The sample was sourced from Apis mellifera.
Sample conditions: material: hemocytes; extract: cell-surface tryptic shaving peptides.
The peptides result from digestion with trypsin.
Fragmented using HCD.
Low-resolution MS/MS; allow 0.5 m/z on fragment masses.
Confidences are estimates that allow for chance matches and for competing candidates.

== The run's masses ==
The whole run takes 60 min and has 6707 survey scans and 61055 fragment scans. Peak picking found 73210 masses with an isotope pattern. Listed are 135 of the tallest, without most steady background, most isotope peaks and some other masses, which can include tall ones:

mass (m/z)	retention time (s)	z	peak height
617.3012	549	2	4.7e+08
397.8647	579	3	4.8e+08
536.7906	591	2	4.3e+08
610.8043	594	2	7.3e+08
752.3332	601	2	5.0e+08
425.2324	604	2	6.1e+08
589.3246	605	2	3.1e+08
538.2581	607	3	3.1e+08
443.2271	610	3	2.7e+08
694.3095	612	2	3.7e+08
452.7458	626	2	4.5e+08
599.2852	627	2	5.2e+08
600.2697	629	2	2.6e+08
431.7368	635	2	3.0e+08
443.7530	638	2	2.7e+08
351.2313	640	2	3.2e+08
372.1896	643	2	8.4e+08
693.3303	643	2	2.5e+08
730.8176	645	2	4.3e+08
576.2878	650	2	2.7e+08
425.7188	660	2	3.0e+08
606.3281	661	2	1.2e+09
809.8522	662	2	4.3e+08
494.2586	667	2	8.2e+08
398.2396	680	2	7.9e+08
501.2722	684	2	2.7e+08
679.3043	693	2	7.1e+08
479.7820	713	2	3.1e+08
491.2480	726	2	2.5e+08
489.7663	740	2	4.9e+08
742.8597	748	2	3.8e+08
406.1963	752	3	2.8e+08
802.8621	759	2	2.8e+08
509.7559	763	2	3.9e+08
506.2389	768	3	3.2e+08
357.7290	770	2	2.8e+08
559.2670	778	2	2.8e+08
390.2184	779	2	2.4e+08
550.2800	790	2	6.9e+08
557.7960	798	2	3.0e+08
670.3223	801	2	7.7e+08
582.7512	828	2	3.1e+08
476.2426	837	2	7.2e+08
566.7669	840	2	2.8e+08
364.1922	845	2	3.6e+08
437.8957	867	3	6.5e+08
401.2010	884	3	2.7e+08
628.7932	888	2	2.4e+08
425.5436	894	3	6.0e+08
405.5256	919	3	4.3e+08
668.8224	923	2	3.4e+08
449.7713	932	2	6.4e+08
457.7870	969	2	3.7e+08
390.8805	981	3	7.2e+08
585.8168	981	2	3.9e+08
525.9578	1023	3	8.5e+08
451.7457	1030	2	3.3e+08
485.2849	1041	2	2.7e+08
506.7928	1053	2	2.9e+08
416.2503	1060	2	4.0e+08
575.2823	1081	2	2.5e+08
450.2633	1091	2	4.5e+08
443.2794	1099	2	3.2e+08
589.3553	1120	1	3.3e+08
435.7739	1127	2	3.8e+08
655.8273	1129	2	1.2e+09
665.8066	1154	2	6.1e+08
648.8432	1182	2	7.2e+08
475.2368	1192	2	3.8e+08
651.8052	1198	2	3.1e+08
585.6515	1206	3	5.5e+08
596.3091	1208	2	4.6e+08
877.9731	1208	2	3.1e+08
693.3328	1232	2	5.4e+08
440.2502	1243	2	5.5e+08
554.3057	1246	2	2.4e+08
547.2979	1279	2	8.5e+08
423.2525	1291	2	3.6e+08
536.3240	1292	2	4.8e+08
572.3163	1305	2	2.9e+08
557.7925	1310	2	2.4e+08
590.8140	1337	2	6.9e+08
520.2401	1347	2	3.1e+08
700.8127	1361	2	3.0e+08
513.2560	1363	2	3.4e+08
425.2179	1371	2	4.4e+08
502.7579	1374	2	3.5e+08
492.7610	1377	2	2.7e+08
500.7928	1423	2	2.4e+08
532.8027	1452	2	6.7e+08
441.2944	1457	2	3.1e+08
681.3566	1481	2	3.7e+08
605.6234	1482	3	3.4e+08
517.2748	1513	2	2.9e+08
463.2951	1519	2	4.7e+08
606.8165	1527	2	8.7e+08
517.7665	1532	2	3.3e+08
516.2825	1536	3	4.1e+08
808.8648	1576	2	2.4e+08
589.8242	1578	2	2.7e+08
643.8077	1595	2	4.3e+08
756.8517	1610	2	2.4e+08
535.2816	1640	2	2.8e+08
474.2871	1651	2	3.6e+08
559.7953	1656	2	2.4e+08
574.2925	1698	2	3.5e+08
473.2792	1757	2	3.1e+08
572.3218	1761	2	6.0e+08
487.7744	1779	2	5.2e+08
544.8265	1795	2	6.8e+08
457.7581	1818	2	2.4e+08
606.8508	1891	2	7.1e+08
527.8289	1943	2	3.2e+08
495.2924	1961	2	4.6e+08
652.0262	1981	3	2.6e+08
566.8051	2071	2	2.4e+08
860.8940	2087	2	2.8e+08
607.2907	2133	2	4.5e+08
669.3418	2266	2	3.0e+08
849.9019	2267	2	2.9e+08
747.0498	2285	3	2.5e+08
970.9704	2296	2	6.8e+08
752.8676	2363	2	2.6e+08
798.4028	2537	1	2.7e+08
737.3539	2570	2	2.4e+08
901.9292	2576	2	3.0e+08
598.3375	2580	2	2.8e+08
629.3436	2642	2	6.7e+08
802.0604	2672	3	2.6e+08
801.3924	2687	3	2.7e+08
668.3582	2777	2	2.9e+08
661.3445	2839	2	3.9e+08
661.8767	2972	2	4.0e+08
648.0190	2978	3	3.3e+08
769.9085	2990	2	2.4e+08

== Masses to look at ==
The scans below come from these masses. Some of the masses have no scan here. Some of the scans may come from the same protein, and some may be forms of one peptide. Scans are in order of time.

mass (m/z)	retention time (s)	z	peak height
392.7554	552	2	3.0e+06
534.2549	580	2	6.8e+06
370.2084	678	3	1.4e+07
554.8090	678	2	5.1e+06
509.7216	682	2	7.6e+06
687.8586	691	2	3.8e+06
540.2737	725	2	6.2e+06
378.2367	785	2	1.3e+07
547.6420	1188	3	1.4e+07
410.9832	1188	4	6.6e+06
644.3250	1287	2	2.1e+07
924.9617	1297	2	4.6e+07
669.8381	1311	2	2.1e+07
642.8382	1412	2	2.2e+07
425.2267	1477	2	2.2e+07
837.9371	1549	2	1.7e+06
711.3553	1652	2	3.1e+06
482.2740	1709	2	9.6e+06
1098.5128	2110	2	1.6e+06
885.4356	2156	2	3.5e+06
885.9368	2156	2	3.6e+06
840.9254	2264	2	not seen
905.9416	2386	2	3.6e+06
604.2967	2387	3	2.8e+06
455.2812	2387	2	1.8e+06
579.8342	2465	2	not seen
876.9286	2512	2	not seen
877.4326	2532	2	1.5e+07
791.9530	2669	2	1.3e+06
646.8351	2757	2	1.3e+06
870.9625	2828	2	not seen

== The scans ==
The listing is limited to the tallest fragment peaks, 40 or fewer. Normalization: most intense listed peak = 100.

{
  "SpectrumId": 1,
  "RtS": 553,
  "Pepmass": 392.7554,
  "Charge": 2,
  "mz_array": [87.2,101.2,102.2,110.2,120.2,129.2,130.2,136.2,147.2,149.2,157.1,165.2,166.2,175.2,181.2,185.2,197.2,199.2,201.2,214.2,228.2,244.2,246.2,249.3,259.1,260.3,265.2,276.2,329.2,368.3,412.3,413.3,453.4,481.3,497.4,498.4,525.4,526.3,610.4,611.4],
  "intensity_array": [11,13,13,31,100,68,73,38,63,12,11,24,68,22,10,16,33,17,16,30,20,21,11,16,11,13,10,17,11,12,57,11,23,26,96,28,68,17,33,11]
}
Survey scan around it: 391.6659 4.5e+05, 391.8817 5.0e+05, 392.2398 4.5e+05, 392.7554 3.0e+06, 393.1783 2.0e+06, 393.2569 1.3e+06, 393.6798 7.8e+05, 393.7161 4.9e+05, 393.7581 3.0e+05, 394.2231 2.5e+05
Candidate sequences:
* GRPTIIK: possible, 60%
* something unlisted: possible, 40%
From: dolichyl-diphosphooligosaccharide--protein glycotransferase (STT3B, A0A7M6UPZ2), if the peptide is right
Peak identities: 129.2 y1-H2O; 147.2 y1; 197.2 b2-NH3; 214.2 b2; 260.3 y2; 412.3 b4; 413.3 b4 iso1; 525.4 b5; 526.3 b5 iso1

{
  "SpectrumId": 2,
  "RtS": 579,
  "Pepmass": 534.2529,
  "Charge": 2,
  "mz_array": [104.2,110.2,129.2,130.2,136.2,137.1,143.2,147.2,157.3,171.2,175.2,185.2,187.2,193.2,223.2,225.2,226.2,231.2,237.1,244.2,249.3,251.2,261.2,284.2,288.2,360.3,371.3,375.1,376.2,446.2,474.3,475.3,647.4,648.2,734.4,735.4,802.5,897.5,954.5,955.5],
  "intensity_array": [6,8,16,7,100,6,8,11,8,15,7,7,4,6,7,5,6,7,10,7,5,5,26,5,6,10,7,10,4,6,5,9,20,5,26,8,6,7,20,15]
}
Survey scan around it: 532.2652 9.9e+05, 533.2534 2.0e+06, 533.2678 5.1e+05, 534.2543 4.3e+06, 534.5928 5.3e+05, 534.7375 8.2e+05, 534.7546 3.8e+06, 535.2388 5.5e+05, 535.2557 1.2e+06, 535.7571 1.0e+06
Candidate sequences:
* IGYSGDDVNK: confident, 99%
From: dolichyl-diphosphooligosaccharide--protein glycotransferase (STT3B, A0A7M6UPZ2)
Peak identities: 129.2 y1-H2O; 136.2 immonium Y; 143.2 a2; 147.2 y1; 171.2 b2; 244.2 y2-NH3; 261.2 y2; 360.3 y3; 475.3 y4; 647.4 y6; 648.2 y6 iso1; 734.4 y7; 735.4 y7 iso1; 897.5 y8; 954.5 y9; 955.5 y9 iso1

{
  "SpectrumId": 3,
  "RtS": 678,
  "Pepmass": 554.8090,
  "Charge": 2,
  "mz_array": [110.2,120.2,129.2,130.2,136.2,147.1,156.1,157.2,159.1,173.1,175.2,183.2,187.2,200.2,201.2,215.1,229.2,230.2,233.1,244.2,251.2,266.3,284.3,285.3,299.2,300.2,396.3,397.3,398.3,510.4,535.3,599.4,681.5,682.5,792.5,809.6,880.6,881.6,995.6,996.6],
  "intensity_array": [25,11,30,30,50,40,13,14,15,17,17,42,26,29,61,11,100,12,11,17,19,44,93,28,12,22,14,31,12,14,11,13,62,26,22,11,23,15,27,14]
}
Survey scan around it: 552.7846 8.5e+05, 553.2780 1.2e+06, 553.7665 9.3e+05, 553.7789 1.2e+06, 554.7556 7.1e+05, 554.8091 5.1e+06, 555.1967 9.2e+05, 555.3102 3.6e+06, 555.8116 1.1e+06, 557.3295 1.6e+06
Candidate sequences:
* LDAQGNIIHK: confident, 99%
From: Protein seele (LOC410890, A0A7M7IT99)
Peak identities: 110.2 immonium H; 129.2 y1-H2O; 147.1 y1; 201.2 a2; 229.2 b2; 266.3 y2-H2O; 284.3 y2; 300.2 b3; 397.3 y3; 510.4 y4; 599.4 b6; 681.5 y6; 682.5 y6 iso1; 809.6 y7; 880.6 y8; 881.6 y8 iso1; 995.6 y9; 996.6 y9 iso1

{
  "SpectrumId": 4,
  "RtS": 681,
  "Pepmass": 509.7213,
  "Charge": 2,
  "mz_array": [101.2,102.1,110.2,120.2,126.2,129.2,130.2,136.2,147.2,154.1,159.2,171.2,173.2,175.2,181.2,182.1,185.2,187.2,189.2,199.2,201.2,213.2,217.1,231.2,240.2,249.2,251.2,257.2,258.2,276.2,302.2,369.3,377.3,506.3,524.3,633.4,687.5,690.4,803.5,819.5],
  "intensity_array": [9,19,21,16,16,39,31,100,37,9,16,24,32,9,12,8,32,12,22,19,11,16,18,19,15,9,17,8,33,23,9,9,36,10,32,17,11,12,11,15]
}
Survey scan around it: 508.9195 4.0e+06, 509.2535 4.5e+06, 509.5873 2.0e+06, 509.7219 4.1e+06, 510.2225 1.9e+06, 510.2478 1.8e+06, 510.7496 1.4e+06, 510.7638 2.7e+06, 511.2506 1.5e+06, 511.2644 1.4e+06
Candidate sequences:
* ESDYFTEK: confident, 99%
From: dolichyl-diphosphooligosaccharide--protein glycotransferase (STT3B, A0A7M6UPZ2)
Peak identities: 102.1 a1; 120.2 immonium F; 129.2 y1-H2O; 136.2 immonium Y; 147.2 y1; 189.2 a2; 199.2 b2-H2O; 217.1 b2; 258.2 y2-H2O; 276.2 y2; 377.3 y3; 506.3 y4-H2O; 524.3 y4; 687.5 y5

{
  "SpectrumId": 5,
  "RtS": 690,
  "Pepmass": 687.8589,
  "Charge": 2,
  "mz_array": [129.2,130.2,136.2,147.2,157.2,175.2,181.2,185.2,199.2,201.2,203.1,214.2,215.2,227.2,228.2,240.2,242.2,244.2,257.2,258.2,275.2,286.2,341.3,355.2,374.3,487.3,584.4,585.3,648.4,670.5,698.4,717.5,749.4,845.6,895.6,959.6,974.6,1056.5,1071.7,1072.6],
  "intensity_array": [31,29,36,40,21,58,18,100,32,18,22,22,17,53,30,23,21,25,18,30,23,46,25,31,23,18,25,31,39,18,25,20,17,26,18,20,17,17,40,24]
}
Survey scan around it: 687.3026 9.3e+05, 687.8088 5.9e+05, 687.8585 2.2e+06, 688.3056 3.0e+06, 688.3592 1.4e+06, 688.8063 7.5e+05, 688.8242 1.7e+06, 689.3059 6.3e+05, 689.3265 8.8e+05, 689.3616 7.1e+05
Candidate sequences:
* TTTPEQTEIVQK: confident, 99%
From: Methionine--tRNA ligase, cytoplasmic (413796, A0A7M7R9W2)
Peak identities: 129.2 y1-H2O; 147.2 y1; 175.2 a2; 185.2 b2-H2O; 203.1 b2; 257.2 y2-H2O; 258.2 y2-NH3; 275.2 y2; 286.2 b3-H2O; 374.3 y3; 487.3 y4; 717.5 y6; 845.6 y7; 974.6 y8; 1071.7 y9; 1072.6 y9 iso1

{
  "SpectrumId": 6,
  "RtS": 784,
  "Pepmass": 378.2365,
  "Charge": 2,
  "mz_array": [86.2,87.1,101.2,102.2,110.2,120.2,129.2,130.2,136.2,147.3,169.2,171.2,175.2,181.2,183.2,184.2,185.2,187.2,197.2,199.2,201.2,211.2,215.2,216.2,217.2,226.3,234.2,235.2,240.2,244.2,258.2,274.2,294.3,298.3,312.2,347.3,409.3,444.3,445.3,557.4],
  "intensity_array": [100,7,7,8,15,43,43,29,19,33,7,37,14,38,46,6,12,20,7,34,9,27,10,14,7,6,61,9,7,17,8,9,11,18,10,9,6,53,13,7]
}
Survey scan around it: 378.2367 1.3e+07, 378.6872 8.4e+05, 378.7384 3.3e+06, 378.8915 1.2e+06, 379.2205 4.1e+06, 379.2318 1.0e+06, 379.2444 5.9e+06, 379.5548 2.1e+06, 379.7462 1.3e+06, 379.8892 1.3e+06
Candidate sequences:
* PTIPISK: confident, 99%
From: dolichyl-diphosphooligosaccharide--protein glycotransferase (STT3B, A0A7M6UPZ2)
Peak identities: 86.2 immonium L/I; 129.2 y1-H2O; 147.3 y1; 171.2 a2; 181.2 b2-H2O; 199.2 b2; 216.2 y2-H2O; 234.2 y2; 294.3 b3-H2O; 312.2 b3; 347.3 y3; 409.3 b4; 444.3 y4; 445.3 y4 iso1; 557.4 y5

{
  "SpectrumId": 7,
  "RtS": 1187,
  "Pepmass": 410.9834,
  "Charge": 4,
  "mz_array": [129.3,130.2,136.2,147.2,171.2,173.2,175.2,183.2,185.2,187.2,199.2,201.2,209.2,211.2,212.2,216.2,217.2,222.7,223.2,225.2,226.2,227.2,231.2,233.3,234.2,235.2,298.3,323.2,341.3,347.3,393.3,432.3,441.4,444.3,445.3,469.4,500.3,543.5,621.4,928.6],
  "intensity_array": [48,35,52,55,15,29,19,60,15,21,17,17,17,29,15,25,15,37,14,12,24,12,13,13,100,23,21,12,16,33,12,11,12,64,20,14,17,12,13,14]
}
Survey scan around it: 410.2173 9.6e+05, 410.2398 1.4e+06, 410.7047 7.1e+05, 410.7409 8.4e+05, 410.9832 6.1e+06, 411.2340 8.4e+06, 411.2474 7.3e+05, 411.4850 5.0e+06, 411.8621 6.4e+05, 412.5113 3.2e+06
Relative to scan 6, this peptide measures about 885.45 Da heavier. Recurring here: scan 6's y1, y2, y3 and y4.
Candidate sequences:
* KPNEFNRPTIPISK: probable, 90%
From: dolichyl-diphosphooligosaccharide--protein glycotransferase (STT3B, A0A7M6UPZ2)
Peak identities: 147.2 y1; 209.2 b2-NH3; 216.2 y2-H2O; 222.7 y4^2; 226.2 b2; 234.2 y2; 323.2 b3-NH3; 347.3 y3; 432.3 b11^3; 444.3 y4; 445.3 y4 iso1; 469.4 b4

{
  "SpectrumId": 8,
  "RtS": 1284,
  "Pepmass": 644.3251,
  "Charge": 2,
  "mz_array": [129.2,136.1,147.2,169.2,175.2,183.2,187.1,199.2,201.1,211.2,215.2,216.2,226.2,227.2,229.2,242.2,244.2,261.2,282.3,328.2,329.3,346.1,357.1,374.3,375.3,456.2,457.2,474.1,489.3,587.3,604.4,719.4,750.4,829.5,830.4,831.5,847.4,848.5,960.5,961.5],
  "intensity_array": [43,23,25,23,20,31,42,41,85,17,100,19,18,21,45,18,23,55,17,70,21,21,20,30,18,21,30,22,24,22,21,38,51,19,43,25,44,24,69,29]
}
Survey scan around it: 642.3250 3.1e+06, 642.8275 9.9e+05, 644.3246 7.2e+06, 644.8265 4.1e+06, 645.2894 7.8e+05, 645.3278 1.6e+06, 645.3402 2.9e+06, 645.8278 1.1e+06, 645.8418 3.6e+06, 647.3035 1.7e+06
Candidate sequences:
* VDIIQDDDLNK: confident, 99%
From: Protein seele (LOC410890, A0A7M7IT99)
Peak identities: 129.2 y1-H2O; 147.2 y1; 187.1 a2; 215.2 b2; 244.2 y2-NH3; 261.2 y2; 328.2 b3; 374.3 y3; 489.3 y4; 587.3 y5-NH3; 604.4 y5; 719.4 y6; 829.5 y7-H2O; 830.4 y7-NH3; 831.5 y7-NH3 iso1; 847.4 y7; 848.5 y7 iso1; 960.5 y8; 961.5 y8 iso1

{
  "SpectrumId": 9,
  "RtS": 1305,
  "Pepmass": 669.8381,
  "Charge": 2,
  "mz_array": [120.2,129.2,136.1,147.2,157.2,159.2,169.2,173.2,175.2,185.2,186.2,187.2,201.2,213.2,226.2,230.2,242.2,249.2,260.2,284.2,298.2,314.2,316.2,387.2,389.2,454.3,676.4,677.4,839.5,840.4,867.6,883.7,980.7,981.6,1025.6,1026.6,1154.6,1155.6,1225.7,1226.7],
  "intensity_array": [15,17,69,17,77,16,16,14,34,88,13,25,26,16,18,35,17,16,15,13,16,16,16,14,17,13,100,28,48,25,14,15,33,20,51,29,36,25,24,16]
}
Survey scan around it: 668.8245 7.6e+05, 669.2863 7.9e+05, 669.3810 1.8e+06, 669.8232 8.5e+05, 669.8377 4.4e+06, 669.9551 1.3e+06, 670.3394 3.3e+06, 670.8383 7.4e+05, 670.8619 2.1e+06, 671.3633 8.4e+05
Candidate sequences:
* IAEGEYPQYIR: confident, 99%
From: dolichyl-diphosphooligosaccharide--protein glycotransferase (STT3B, A0A7M6UPZ2)
Peak identities: 136.1 immonium Y; 157.2 a2 or y1-H2O; 175.2 y1; 185.2 b2; 314.2 b3; 676.4 y5; 677.4 y5 iso1; 839.5 y6; 840.4 y6 iso1; 1025.6 y8; 1026.6 y8 iso1; 1154.6 y9; 1155.6 y9 iso1; 1225.7 y10; 1226.7 y10 iso1

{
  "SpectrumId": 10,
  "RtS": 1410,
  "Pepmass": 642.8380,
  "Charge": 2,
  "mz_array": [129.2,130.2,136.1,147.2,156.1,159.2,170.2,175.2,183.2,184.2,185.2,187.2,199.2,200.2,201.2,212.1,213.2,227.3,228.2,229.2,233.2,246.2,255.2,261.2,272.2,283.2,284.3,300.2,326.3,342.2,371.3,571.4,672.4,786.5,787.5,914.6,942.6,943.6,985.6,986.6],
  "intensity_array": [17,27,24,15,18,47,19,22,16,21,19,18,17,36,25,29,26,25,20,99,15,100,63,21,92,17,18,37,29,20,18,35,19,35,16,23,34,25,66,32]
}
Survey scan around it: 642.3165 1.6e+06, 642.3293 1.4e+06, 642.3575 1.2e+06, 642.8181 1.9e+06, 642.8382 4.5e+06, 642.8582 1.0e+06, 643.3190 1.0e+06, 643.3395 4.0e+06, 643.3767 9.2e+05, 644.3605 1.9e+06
Candidate sequences:
* WLAQNTPIDAR: confident, 99%
From: dolichyl-diphosphooligosaccharide--protein glycotransferase (STT3B, A0A7M6UPZ2)
Peak identities: 175.2 y1; 229.2 y2-NH3; 246.2 y2; 272.2 a2; 283.2 b2-NH3; 300.2 b2; 371.3 b3; 571.4 y5; 672.4 y6; 786.5 y7; 787.5 y7 iso1; 914.6 y8; 985.6 y9; 986.6 y9 iso1

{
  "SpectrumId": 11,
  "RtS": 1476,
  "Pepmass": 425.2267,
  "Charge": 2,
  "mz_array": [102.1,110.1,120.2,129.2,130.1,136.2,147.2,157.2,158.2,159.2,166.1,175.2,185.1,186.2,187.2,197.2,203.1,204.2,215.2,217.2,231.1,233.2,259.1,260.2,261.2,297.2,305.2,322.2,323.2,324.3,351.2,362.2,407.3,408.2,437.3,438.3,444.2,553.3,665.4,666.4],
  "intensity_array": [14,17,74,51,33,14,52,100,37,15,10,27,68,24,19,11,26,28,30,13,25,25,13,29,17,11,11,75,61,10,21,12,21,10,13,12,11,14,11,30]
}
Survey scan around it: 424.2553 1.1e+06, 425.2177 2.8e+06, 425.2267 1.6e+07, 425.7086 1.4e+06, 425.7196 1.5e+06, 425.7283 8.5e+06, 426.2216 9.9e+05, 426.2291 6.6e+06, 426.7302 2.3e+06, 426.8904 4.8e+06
Candidate sequences:
* AILDDFR: possible, 60%
* something unlisted: possible, 40%
From: dolichyl-diphosphooligosaccharide--protein glycotransferase (STT3B, A0A7M6UPZ2), if the peptide is right
Peak identities: 120.2 immonium F; 157.2 a2; 175.2 y1; 185.1 b2; 305.2 y2-NH3; 322.2 y2; 437.3 y3; 665.4 y5

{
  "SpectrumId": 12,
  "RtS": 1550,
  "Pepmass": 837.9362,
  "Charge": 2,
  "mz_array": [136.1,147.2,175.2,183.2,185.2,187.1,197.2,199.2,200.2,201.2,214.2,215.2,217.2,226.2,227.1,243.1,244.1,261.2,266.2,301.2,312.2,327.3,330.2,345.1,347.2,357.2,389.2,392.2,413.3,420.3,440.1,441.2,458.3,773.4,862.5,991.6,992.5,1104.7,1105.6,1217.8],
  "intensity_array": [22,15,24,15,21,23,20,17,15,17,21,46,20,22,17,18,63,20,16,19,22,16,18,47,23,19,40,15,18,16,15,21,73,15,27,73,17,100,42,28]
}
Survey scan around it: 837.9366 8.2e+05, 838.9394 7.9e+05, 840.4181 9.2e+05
Candidate sequences:
* ITDQIIENTNISSAR: confident, 99%
From: Homocysteine-responsive endoplasmic reticulum-resident ubiquitin-like domain member 2 protein (LOC102653879, A0A7M7M199)
Peak identities: 175.2 y1; 187.1 a2; 197.2 b2-H2O; 215.2 b2; 312.2 b3-H2O; 330.2 b3; 420.3 y4; 441.2 b4-NH3; 458.3 b4; 862.5 y8; 991.6 y9; 992.5 y9 iso1; 1104.7 y10; 1105.6 y10 iso1; 1217.8 y11

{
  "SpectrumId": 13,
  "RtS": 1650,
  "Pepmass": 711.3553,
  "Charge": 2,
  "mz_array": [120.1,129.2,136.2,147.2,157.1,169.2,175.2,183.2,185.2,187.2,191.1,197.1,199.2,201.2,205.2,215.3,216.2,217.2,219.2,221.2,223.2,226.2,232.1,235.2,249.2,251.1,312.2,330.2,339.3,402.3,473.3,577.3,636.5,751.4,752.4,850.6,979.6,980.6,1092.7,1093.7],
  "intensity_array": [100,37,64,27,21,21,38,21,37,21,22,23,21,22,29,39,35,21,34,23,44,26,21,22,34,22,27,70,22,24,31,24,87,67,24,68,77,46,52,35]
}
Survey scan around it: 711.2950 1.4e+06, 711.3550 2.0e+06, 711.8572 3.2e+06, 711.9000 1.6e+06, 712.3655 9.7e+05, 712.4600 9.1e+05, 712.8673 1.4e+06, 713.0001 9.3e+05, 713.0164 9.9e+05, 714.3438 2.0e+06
Candidate sequences:
* NSQLEVDYAGLGR: confident, 99%
From: COP9 signalosome complex subunit 7b isoform X1 (411843, A0A7M7MU09)
Peak identities: 136.2 immonium Y; 157.1 y1-H2O; 175.2 y1; 185.2 b2-NH3; 215.3 y2-NH3; 232.1 y2; 312.2 b3-H2O; 330.2 b3; 402.3 y4; 473.3 y5; 636.5 y6; 751.4 y7; 752.4 y7 iso1; 850.6 y8; 979.6 y9; 980.6 y9 iso1; 1092.7 y10; 1093.7 y10 iso1

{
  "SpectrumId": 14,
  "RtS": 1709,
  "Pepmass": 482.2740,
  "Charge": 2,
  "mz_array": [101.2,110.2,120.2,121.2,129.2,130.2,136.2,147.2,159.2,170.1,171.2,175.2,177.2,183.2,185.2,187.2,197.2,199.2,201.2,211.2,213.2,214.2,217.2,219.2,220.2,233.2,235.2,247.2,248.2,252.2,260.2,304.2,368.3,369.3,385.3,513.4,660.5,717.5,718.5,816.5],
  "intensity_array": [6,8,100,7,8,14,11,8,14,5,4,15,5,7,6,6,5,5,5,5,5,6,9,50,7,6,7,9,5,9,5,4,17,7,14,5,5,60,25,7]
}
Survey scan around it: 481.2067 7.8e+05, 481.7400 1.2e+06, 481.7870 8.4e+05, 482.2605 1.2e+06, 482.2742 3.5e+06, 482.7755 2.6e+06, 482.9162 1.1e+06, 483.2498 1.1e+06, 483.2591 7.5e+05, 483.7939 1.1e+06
Candidate sequences:
* FVGFQPIR: confident, 99%
From: dolichyl-diphosphooligosaccharide--protein glycotransferase (STT3B, A0A7M6UPZ2)
Peak identities: 175.2 y1; 219.2 a2; 247.2 b2; 304.2 b3; 368.3 y3-NH3; 385.3 y3; 513.4 y4; 660.5 y5; 717.5 y6; 718.5 y6 iso1; 816.5 y7

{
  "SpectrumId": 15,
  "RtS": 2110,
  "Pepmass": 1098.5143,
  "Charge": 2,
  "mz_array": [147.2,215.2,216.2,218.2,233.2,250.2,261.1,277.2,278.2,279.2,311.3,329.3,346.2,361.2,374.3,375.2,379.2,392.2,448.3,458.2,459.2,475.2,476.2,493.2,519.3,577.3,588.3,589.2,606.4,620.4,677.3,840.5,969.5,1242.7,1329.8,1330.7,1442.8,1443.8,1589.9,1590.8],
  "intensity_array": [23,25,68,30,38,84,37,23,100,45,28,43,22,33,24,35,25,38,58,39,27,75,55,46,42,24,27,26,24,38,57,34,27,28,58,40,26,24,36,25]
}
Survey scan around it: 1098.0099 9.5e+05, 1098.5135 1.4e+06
Candidate sequences:
* NYNTLFISGTDEYGTATEAK as its M+1 isotope: confident, 99%
From: Methionine--tRNA ligase, cytoplasmic (413796, A0A7M7R9W2)
Peak identities: 147.2 y1; 218.2 y2; 250.2 a2; 261.1 b2-NH3; 278.2 b2; 329.3 y3-H2O; 374.3 b3-H2O; 375.2 b3-NH3; 392.2 b3; 448.3 y4; 475.2 b4-H2O; 493.2 b4; 519.3 y5; 588.3 b5-H2O; 606.4 b5; 620.4 y6; 677.3 y7; 840.5 y8; 969.5 y9; 1242.7 y12; 1329.8 y13; 1330.7 y13 iso1; 1442.8 y14; 1443.8 y14 iso1; 1589.9 y15; 1590.8 y15 iso1

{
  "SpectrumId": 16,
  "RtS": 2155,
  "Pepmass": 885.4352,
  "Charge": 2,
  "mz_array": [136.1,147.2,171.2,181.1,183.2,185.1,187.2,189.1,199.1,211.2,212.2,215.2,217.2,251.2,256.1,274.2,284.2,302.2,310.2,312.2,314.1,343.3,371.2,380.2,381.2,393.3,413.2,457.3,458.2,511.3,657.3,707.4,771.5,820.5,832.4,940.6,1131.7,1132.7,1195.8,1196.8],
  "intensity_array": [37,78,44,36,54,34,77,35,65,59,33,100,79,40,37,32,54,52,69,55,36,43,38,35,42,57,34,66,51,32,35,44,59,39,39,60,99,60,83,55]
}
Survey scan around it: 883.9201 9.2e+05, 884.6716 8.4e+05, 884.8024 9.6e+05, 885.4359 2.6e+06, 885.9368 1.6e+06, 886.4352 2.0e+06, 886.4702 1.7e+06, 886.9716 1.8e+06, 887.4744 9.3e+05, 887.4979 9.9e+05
Candidate sequences:
* VDSEGSPTLLNSLM(ox)YK: confident, 99%
From: dolichyl-diphosphooligosaccharide--protein glycotransferase (STT3B, A0A7M6UPZ2)
Peak identities: 136.1 immonium Y; 147.2 y1; 187.2 a2; 215.2 b2; 274.2 a3; 284.2 b3-H2O; 302.2 b3; 310.2 y2; 413.2 b4-H2O; 457.3 y3; 657.3 y5; 771.5 y6; 1195.8 y10; 1196.8 y10 iso1

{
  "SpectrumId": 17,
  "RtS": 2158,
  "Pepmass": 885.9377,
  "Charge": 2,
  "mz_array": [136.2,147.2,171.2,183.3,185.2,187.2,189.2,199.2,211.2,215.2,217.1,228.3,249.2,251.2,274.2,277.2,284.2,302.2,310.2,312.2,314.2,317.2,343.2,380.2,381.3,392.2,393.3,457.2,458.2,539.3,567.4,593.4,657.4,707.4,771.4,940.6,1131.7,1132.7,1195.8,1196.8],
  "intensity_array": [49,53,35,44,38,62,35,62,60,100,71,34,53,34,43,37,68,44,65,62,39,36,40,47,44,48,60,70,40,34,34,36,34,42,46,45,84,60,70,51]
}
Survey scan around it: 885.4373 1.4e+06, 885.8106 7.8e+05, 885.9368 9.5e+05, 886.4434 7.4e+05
Candidate sequences:
* VDSEGSPTLLNSLM(ox)YK as its M+1 isotope: confident, 99%
From: dolichyl-diphosphooligosaccharide--protein glycotransferase (STT3B, A0A7M6UPZ2)
Peak identities: 136.2 immonium Y; 147.2 y1; 187.2 a2; 215.2 b2; 274.2 a3; 284.2 b3-H2O; 302.2 b3; 310.2 y2; 457.2 y3; 657.4 y5; 771.4 y6; 1195.8 y10; 1196.8 y10 iso1

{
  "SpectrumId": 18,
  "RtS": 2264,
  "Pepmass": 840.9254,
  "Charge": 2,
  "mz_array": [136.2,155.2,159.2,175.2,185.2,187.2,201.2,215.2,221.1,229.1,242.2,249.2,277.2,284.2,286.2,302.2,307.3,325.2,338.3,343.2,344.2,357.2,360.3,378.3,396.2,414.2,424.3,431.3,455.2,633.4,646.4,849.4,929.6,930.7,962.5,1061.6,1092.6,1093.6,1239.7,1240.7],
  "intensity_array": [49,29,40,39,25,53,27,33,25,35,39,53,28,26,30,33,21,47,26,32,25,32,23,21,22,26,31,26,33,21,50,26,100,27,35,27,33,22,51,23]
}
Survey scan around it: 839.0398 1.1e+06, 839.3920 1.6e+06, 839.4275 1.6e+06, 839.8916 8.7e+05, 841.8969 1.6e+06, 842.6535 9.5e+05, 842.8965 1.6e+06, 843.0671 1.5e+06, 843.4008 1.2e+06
Candidate sequences:
* YLTLEVLSESDQQR: confident, 99%
From: Uncharacterized protein LOC726735 isoform X1 (LOC726735, A0A7M7MWY8)
Peak identities: 175.2 y1; 249.2 a2; 277.2 b2; 286.2 y2-NH3; 360.3 b3-H2O; 378.3 b3; 414.2 y3-NH3; 431.3 y3; 633.4 y5; 849.4 y7; 962.5 y8; 1061.6 y9

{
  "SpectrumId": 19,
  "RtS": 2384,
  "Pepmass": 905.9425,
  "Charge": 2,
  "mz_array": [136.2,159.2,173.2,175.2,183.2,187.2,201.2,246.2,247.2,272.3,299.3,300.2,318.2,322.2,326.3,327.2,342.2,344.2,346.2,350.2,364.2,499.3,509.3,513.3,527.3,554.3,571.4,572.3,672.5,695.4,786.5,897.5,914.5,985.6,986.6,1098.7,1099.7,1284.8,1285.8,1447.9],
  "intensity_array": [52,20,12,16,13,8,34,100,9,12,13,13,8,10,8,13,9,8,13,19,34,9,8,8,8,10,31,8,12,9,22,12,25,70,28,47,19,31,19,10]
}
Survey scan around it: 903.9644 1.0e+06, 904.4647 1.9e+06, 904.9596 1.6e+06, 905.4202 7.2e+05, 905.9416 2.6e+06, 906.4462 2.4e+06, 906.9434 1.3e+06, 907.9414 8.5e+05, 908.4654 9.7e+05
Against scan 10, this peptide measures about 526.21 Da heavier. The peaks in common include that scan's y1, y2, y5, y6, y7, y8 and y9.
Candidate sequences:
* EAYYWLAQNTPIDAR: confident, 99%
From: dolichyl-diphosphooligosaccharide--protein glycotransferase (STT3B, A0A7M6UPZ2)
Peak identities: 136.2 immonium Y; 159.2 immonium W; 173.2 a2; 175.2 y1; 183.2 b2-H2O; 201.2 b2; 246.2 y2; 344.2 y3-NH3; 346.2 b3-H2O; 364.2 b3; 499.3 a4; 509.3 b4-H2O; 527.3 b4; 554.3 y5-NH3; 571.4 y5; 572.3 y5 iso1; 672.5 y6; 695.4 b5-H2O; 786.5 y7; 914.5 y8; 985.6 y9; 986.6 y9 iso1; 1098.7 y10; 1099.7 y10 iso1; 1284.8 y11; 1285.8 y11 iso1; 1447.9 y12

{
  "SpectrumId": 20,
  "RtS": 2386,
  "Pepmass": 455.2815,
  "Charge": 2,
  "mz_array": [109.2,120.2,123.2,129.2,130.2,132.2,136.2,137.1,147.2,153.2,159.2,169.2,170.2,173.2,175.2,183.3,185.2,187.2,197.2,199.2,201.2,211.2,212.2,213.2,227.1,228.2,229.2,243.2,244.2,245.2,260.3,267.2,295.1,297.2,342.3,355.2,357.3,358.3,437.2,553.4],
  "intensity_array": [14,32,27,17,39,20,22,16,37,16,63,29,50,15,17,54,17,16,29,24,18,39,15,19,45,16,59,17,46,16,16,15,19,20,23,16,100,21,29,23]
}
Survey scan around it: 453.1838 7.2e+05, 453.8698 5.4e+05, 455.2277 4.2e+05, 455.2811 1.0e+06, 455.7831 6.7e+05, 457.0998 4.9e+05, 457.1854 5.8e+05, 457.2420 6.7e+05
Candidate sequences:
* WGIPVPIK: probable, 90%
From: Methionine--tRNA ligase, cytoplasmic (413796, A0A7M7R9W2)
Peak identities: 129.2 y1-H2O; 147.2 y1; 243.2 y2-NH3; 244.2 b2; 260.3 y2; 357.3 b3 or y3; 553.4 y5 or b5

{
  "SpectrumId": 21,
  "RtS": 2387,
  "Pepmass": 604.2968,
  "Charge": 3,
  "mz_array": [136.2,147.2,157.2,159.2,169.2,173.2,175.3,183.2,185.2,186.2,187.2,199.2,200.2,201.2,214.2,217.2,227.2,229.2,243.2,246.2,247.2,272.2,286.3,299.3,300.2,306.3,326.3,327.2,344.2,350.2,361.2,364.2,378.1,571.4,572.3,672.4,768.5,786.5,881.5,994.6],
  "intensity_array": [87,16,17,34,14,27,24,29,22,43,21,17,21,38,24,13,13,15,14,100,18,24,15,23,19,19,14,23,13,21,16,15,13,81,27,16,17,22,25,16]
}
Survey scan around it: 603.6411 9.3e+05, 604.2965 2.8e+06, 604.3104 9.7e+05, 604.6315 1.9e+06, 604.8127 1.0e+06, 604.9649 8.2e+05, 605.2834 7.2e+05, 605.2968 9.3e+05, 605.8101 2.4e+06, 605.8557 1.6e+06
Same neutral mass as scan 19, at another charge and at about the same time. The peaks in common include scan 19's b2, b3, y1, y2, y5, y6 and y7.
Candidate sequences:
* EAYYWLAQNTPIDAR: confident, 99%
From: dolichyl-diphosphooligosaccharide--protein glycotransferase (STT3B, A0A7M6UPZ2)
Peak identities: 136.2 immonium Y; 157.2 y1-H2O; 159.2 immonium W; 173.2 a2; 175.3 y1; 201.2 b2; 229.2 y2-NH3; 246.2 y2; 286.3 y5^2; 344.2 y3-NH3; 361.2 y3; 364.2 b3; 571.4 y5; 572.3 y5 iso1; 672.4 y6; 768.5 y7-H2O; 786.5 y7

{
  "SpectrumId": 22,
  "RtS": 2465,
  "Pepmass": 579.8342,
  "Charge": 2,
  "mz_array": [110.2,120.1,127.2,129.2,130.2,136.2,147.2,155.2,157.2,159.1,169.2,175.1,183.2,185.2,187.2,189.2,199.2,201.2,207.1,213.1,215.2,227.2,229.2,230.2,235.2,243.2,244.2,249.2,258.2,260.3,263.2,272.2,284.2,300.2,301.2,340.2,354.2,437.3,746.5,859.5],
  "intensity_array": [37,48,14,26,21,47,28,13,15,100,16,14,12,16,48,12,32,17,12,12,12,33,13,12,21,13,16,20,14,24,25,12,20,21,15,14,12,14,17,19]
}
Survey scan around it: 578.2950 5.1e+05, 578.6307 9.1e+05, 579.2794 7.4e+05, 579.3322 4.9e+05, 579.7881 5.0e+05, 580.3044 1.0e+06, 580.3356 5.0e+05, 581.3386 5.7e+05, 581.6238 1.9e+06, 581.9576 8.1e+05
Candidate sequences:
* SVLLEELDIK: confident, 98%
From: COP9 signalosome complex subunit 7b isoform X1 (411843, A0A7M7MU09)
Peak identities: 129.2 y1-H2O; 147.2 y1; 159.1 a2; 169.2 b2-H2O; 187.2 b2; 243.2 y2-NH3; 260.3 y2; 272.2 a3; 300.2 b3; 746.5 y6; 859.5 y7

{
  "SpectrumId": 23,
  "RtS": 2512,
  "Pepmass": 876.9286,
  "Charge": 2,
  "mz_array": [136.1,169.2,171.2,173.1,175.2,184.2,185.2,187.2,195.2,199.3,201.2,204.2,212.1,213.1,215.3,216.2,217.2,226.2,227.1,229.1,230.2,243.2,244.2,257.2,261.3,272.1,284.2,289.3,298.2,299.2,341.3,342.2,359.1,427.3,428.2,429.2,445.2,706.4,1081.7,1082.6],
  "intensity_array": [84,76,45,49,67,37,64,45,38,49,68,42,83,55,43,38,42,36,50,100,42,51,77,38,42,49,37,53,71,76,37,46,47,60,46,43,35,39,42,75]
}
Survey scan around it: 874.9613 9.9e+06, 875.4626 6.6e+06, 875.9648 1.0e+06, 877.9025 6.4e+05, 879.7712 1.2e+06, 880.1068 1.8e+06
Candidate sequences:
* NNSELLNNFGNFVNR as its M+1 isotope: confident, 99%
From: Methionine--tRNA ligase, cytoplasmic (413796, A0A7M7R9W2)
Peak identities: 175.2 y1; 201.2 a2; 229.1 b2; 289.3 y2; 298.2 b3-H2O; 299.2 b3-NH3; 427.3 y7^2 or b4-H2O; 445.2 b4; 706.4 y6; 1081.7 y9

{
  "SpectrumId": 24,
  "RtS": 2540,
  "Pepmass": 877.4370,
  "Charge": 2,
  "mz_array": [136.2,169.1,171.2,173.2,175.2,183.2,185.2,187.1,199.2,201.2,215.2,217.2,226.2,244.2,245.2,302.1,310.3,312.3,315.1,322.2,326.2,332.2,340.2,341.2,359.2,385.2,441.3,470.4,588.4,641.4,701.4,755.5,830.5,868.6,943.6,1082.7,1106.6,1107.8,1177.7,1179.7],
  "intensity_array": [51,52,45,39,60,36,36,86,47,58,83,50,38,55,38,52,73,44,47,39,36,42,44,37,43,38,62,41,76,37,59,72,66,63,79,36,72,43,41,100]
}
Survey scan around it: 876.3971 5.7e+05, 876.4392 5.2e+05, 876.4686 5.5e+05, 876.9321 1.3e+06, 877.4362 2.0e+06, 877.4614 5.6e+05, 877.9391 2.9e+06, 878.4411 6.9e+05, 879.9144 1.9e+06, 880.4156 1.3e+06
Compared with scan 16, this peptide measures about 16.00 Da lighter. Recurring here: scan 16's b2, b3 and y2. Shifted by that mass: scan 16's y3 to 441.3, y5 to 641.4, y6 to 755.5, y10 to 1179.7.
Candidate sequences:
* VDSEGSPTLLNSLMYK: confident, 99%
From: dolichyl-diphosphooligosaccharide--protein glycotransferase (STT3B, A0A7M6UPZ2)
Peak identities: 136.2 immonium Y; 187.1 a2; 215.2 b2; 302.1 b3; 310.3 y2; 441.3 y3; 641.4 y5; 755.5 y6; 1082.7 y9; 1179.7 y10

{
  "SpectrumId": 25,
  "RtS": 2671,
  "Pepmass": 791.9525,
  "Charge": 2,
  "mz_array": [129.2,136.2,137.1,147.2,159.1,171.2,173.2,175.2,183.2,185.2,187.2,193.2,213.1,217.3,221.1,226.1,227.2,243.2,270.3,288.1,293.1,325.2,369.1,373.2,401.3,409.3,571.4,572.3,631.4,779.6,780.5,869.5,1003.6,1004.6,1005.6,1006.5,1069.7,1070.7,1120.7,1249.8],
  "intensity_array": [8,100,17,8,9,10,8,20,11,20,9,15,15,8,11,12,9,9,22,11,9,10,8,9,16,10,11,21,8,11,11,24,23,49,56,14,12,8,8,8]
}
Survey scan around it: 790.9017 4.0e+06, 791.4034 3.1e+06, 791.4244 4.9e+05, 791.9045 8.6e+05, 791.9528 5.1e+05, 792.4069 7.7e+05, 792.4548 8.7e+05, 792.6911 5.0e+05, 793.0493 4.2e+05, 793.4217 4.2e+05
Candidate sequences:
* IVGMIEAPASIIVNR: probable, 90%
From: Steroidogenic acute regulatory protein-like isoform X1 (551111, A0A7M7INH2)
Peak identities: 175.2 y1; 185.2 a2; 213.1 b2; 270.3 b3; 373.2 a4; 401.3 b4; 869.5 y8; 1069.7 y10; 1070.7 y10 iso1

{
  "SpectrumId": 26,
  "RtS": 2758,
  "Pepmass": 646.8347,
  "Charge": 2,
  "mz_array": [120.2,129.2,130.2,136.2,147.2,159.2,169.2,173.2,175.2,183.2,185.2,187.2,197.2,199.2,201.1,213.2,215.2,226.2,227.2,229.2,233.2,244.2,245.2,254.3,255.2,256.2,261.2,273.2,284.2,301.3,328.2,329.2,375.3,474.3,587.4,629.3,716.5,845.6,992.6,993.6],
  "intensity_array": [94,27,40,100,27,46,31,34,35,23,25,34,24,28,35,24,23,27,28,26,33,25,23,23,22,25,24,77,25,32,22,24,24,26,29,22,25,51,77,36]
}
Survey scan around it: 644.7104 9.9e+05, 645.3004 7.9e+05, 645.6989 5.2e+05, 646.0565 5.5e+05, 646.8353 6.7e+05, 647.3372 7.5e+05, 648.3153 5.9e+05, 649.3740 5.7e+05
Candidate sequences:
* NWFEEIVVTR: confident, 99%
From: Uncharacterized protein LOC726735 isoform X1 (LOC726735, A0A7M7MWY8)
Peak identities: 120.2 immonium F; 159.2 immonium W; 175.2 y1; 273.2 a2; 284.2 b2-NH3; 301.3 b2; 375.3 y3; 474.3 y4; 587.4 y5; 716.5 y6; 845.6 y7; 992.6 y8; 993.6 y8 iso1

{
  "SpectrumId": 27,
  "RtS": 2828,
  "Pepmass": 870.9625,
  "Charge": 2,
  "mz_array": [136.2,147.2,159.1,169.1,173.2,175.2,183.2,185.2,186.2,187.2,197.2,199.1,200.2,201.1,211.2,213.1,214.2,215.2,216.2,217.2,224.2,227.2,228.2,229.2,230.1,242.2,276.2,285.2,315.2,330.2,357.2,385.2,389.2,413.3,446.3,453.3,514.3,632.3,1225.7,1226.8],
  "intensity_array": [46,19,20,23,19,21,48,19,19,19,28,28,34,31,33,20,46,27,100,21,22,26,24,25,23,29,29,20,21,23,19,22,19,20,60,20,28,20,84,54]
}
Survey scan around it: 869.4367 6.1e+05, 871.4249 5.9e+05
Candidate sequences:
* TNVPLLETGIAWPSDK: probable, 90%
From: Cell cycle control protein 50A isoform X1 (411573, A0A7M7GX63)
Peak identities: 147.2 y1; 159.1 immonium W; 199.1 b2-NH3; 216.2 b2; 315.2 b3; 446.3 y4; 632.3 y5

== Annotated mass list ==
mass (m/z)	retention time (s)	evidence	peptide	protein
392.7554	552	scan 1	GRPTIIK (uncertain)	STT3B, if the peptide is right
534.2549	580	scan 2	IGYSGDDVNK	STT3B
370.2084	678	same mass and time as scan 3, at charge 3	LDAQGNIIHK	Protein seele (A0A7M7IT99)
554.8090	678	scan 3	LDAQGNIIHK	Protein seele (A0A7M7IT99)
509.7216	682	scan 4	ESDYFTEK	STT3B
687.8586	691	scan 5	TTTPEQTEIVQK	Methionine--tRNA ligase, cytoplasmic (A0A7M7R9W2)
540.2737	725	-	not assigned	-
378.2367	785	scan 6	PTIPISK	STT3B
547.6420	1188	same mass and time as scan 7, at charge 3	KPNEFNRPTIPISK	STT3B
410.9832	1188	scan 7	KPNEFNRPTIPISK	STT3B
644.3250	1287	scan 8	VDIIQDDDLNK	Protein seele (A0A7M7IT99)
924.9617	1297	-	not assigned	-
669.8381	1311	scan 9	IAEGEYPQYIR	STT3B
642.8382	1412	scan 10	WLAQNTPIDAR	STT3B
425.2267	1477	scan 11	AILDDFR (uncertain)	STT3B, if the peptide is right
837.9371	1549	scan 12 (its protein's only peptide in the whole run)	ITDQIIENTNISSAR	Homocysteine-responsive endoplasmic reticulum-resident ubiquitin-like domain member 2 protein (A0A7M7M199) (rests on one peptide)
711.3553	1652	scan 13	NSQLEVDYAGLGR	COP9 signalosome complex subunit 7b isoform X1 (A0A7M7MU09)
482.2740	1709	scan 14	FVGFQPIR	STT3B
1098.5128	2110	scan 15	NYNTLFISGTDEYGTATEAK as its M+1 isotope	Methionine--tRNA ligase, cytoplasmic (A0A7M7R9W2)
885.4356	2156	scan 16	VDSEGSPTLLNSLM(ox)YK	STT3B
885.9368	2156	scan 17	VDSEGSPTLLNSLM(ox)YK as its M+1 isotope	STT3B
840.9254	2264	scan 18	YLTLEVLSESDQQR	Uncharacterized protein LOC726735 isoform X1 (A0A7M7MWY8)
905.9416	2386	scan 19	EAYYWLAQNTPIDAR	STT3B
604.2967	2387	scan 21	EAYYWLAQNTPIDAR	STT3B
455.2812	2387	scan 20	WGIPVPIK	Methionine--tRNA ligase, cytoplasmic (A0A7M7R9W2)
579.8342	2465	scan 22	SVLLEELDIK	COP9 signalosome complex subunit 7b isoform X1 (A0A7M7MU09)
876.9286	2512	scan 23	NNSELLNNFGNFVNR as its M+1 isotope	Methionine--tRNA ligase, cytoplasmic (A0A7M7R9W2)
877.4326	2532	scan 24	VDSEGSPTLLNSLMYK	STT3B
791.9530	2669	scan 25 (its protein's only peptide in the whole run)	IVGMIEAPASIIVNR	Steroidogenic acute regulatory protein-like isoform X1 (A0A7M7INH2) (rests on one peptide)
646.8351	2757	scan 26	NWFEEIVVTR	Uncharacterized protein LOC726735 isoform X1 (A0A7M7MWY8)
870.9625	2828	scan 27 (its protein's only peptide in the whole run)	TNVPLLETGIAWPSDK	Cell cycle control protein 50A isoform X1 (A0A7M7GX63) (rests on one peptide)

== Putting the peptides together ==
- Scans 2, 4, 6, 7, 9, 10, 14, 16, 17, 19, 21 and 24: 9 peptides of dolichyl-diphosphooligosaccharide--protein glycotransferase (STT3B, A0A7M6UPZ2). These scans cover residues 279-286, 560-574, 639-648, 655-673, 678-693 and 748-761 of its 801 residues. Scans 1 and 11 may belong here too.
- Scans 3 and 8: 2 peptides of Protein seele (LOC410890, A0A7M7IT99). These scans cover residues 51-60 and 115-125 of its 187 residues.
- Scans 5, 15, 20 and 23: 4 peptides of Methionine--tRNA ligase, cytoplasmic (413796, A0A7M7R9W2). These scans cover residues 299-318, 354-365, 496-503 and 638-652 of its 960 residues.
- Scans 13 and 22: 2 peptides of COP9 signalosome complex subunit 7b isoform X1 (411843, A0A7M7MU09). These scans cover residues 117-126 and 152-164 of its 332 residues.
- Scans 18 and 26: 2 peptides of Uncharacterized protein LOC726735 isoform X1 (LOC726735, A0A7M7MWY8). These scans cover residues 938-951 and 1214-1223 of its 1386 residues.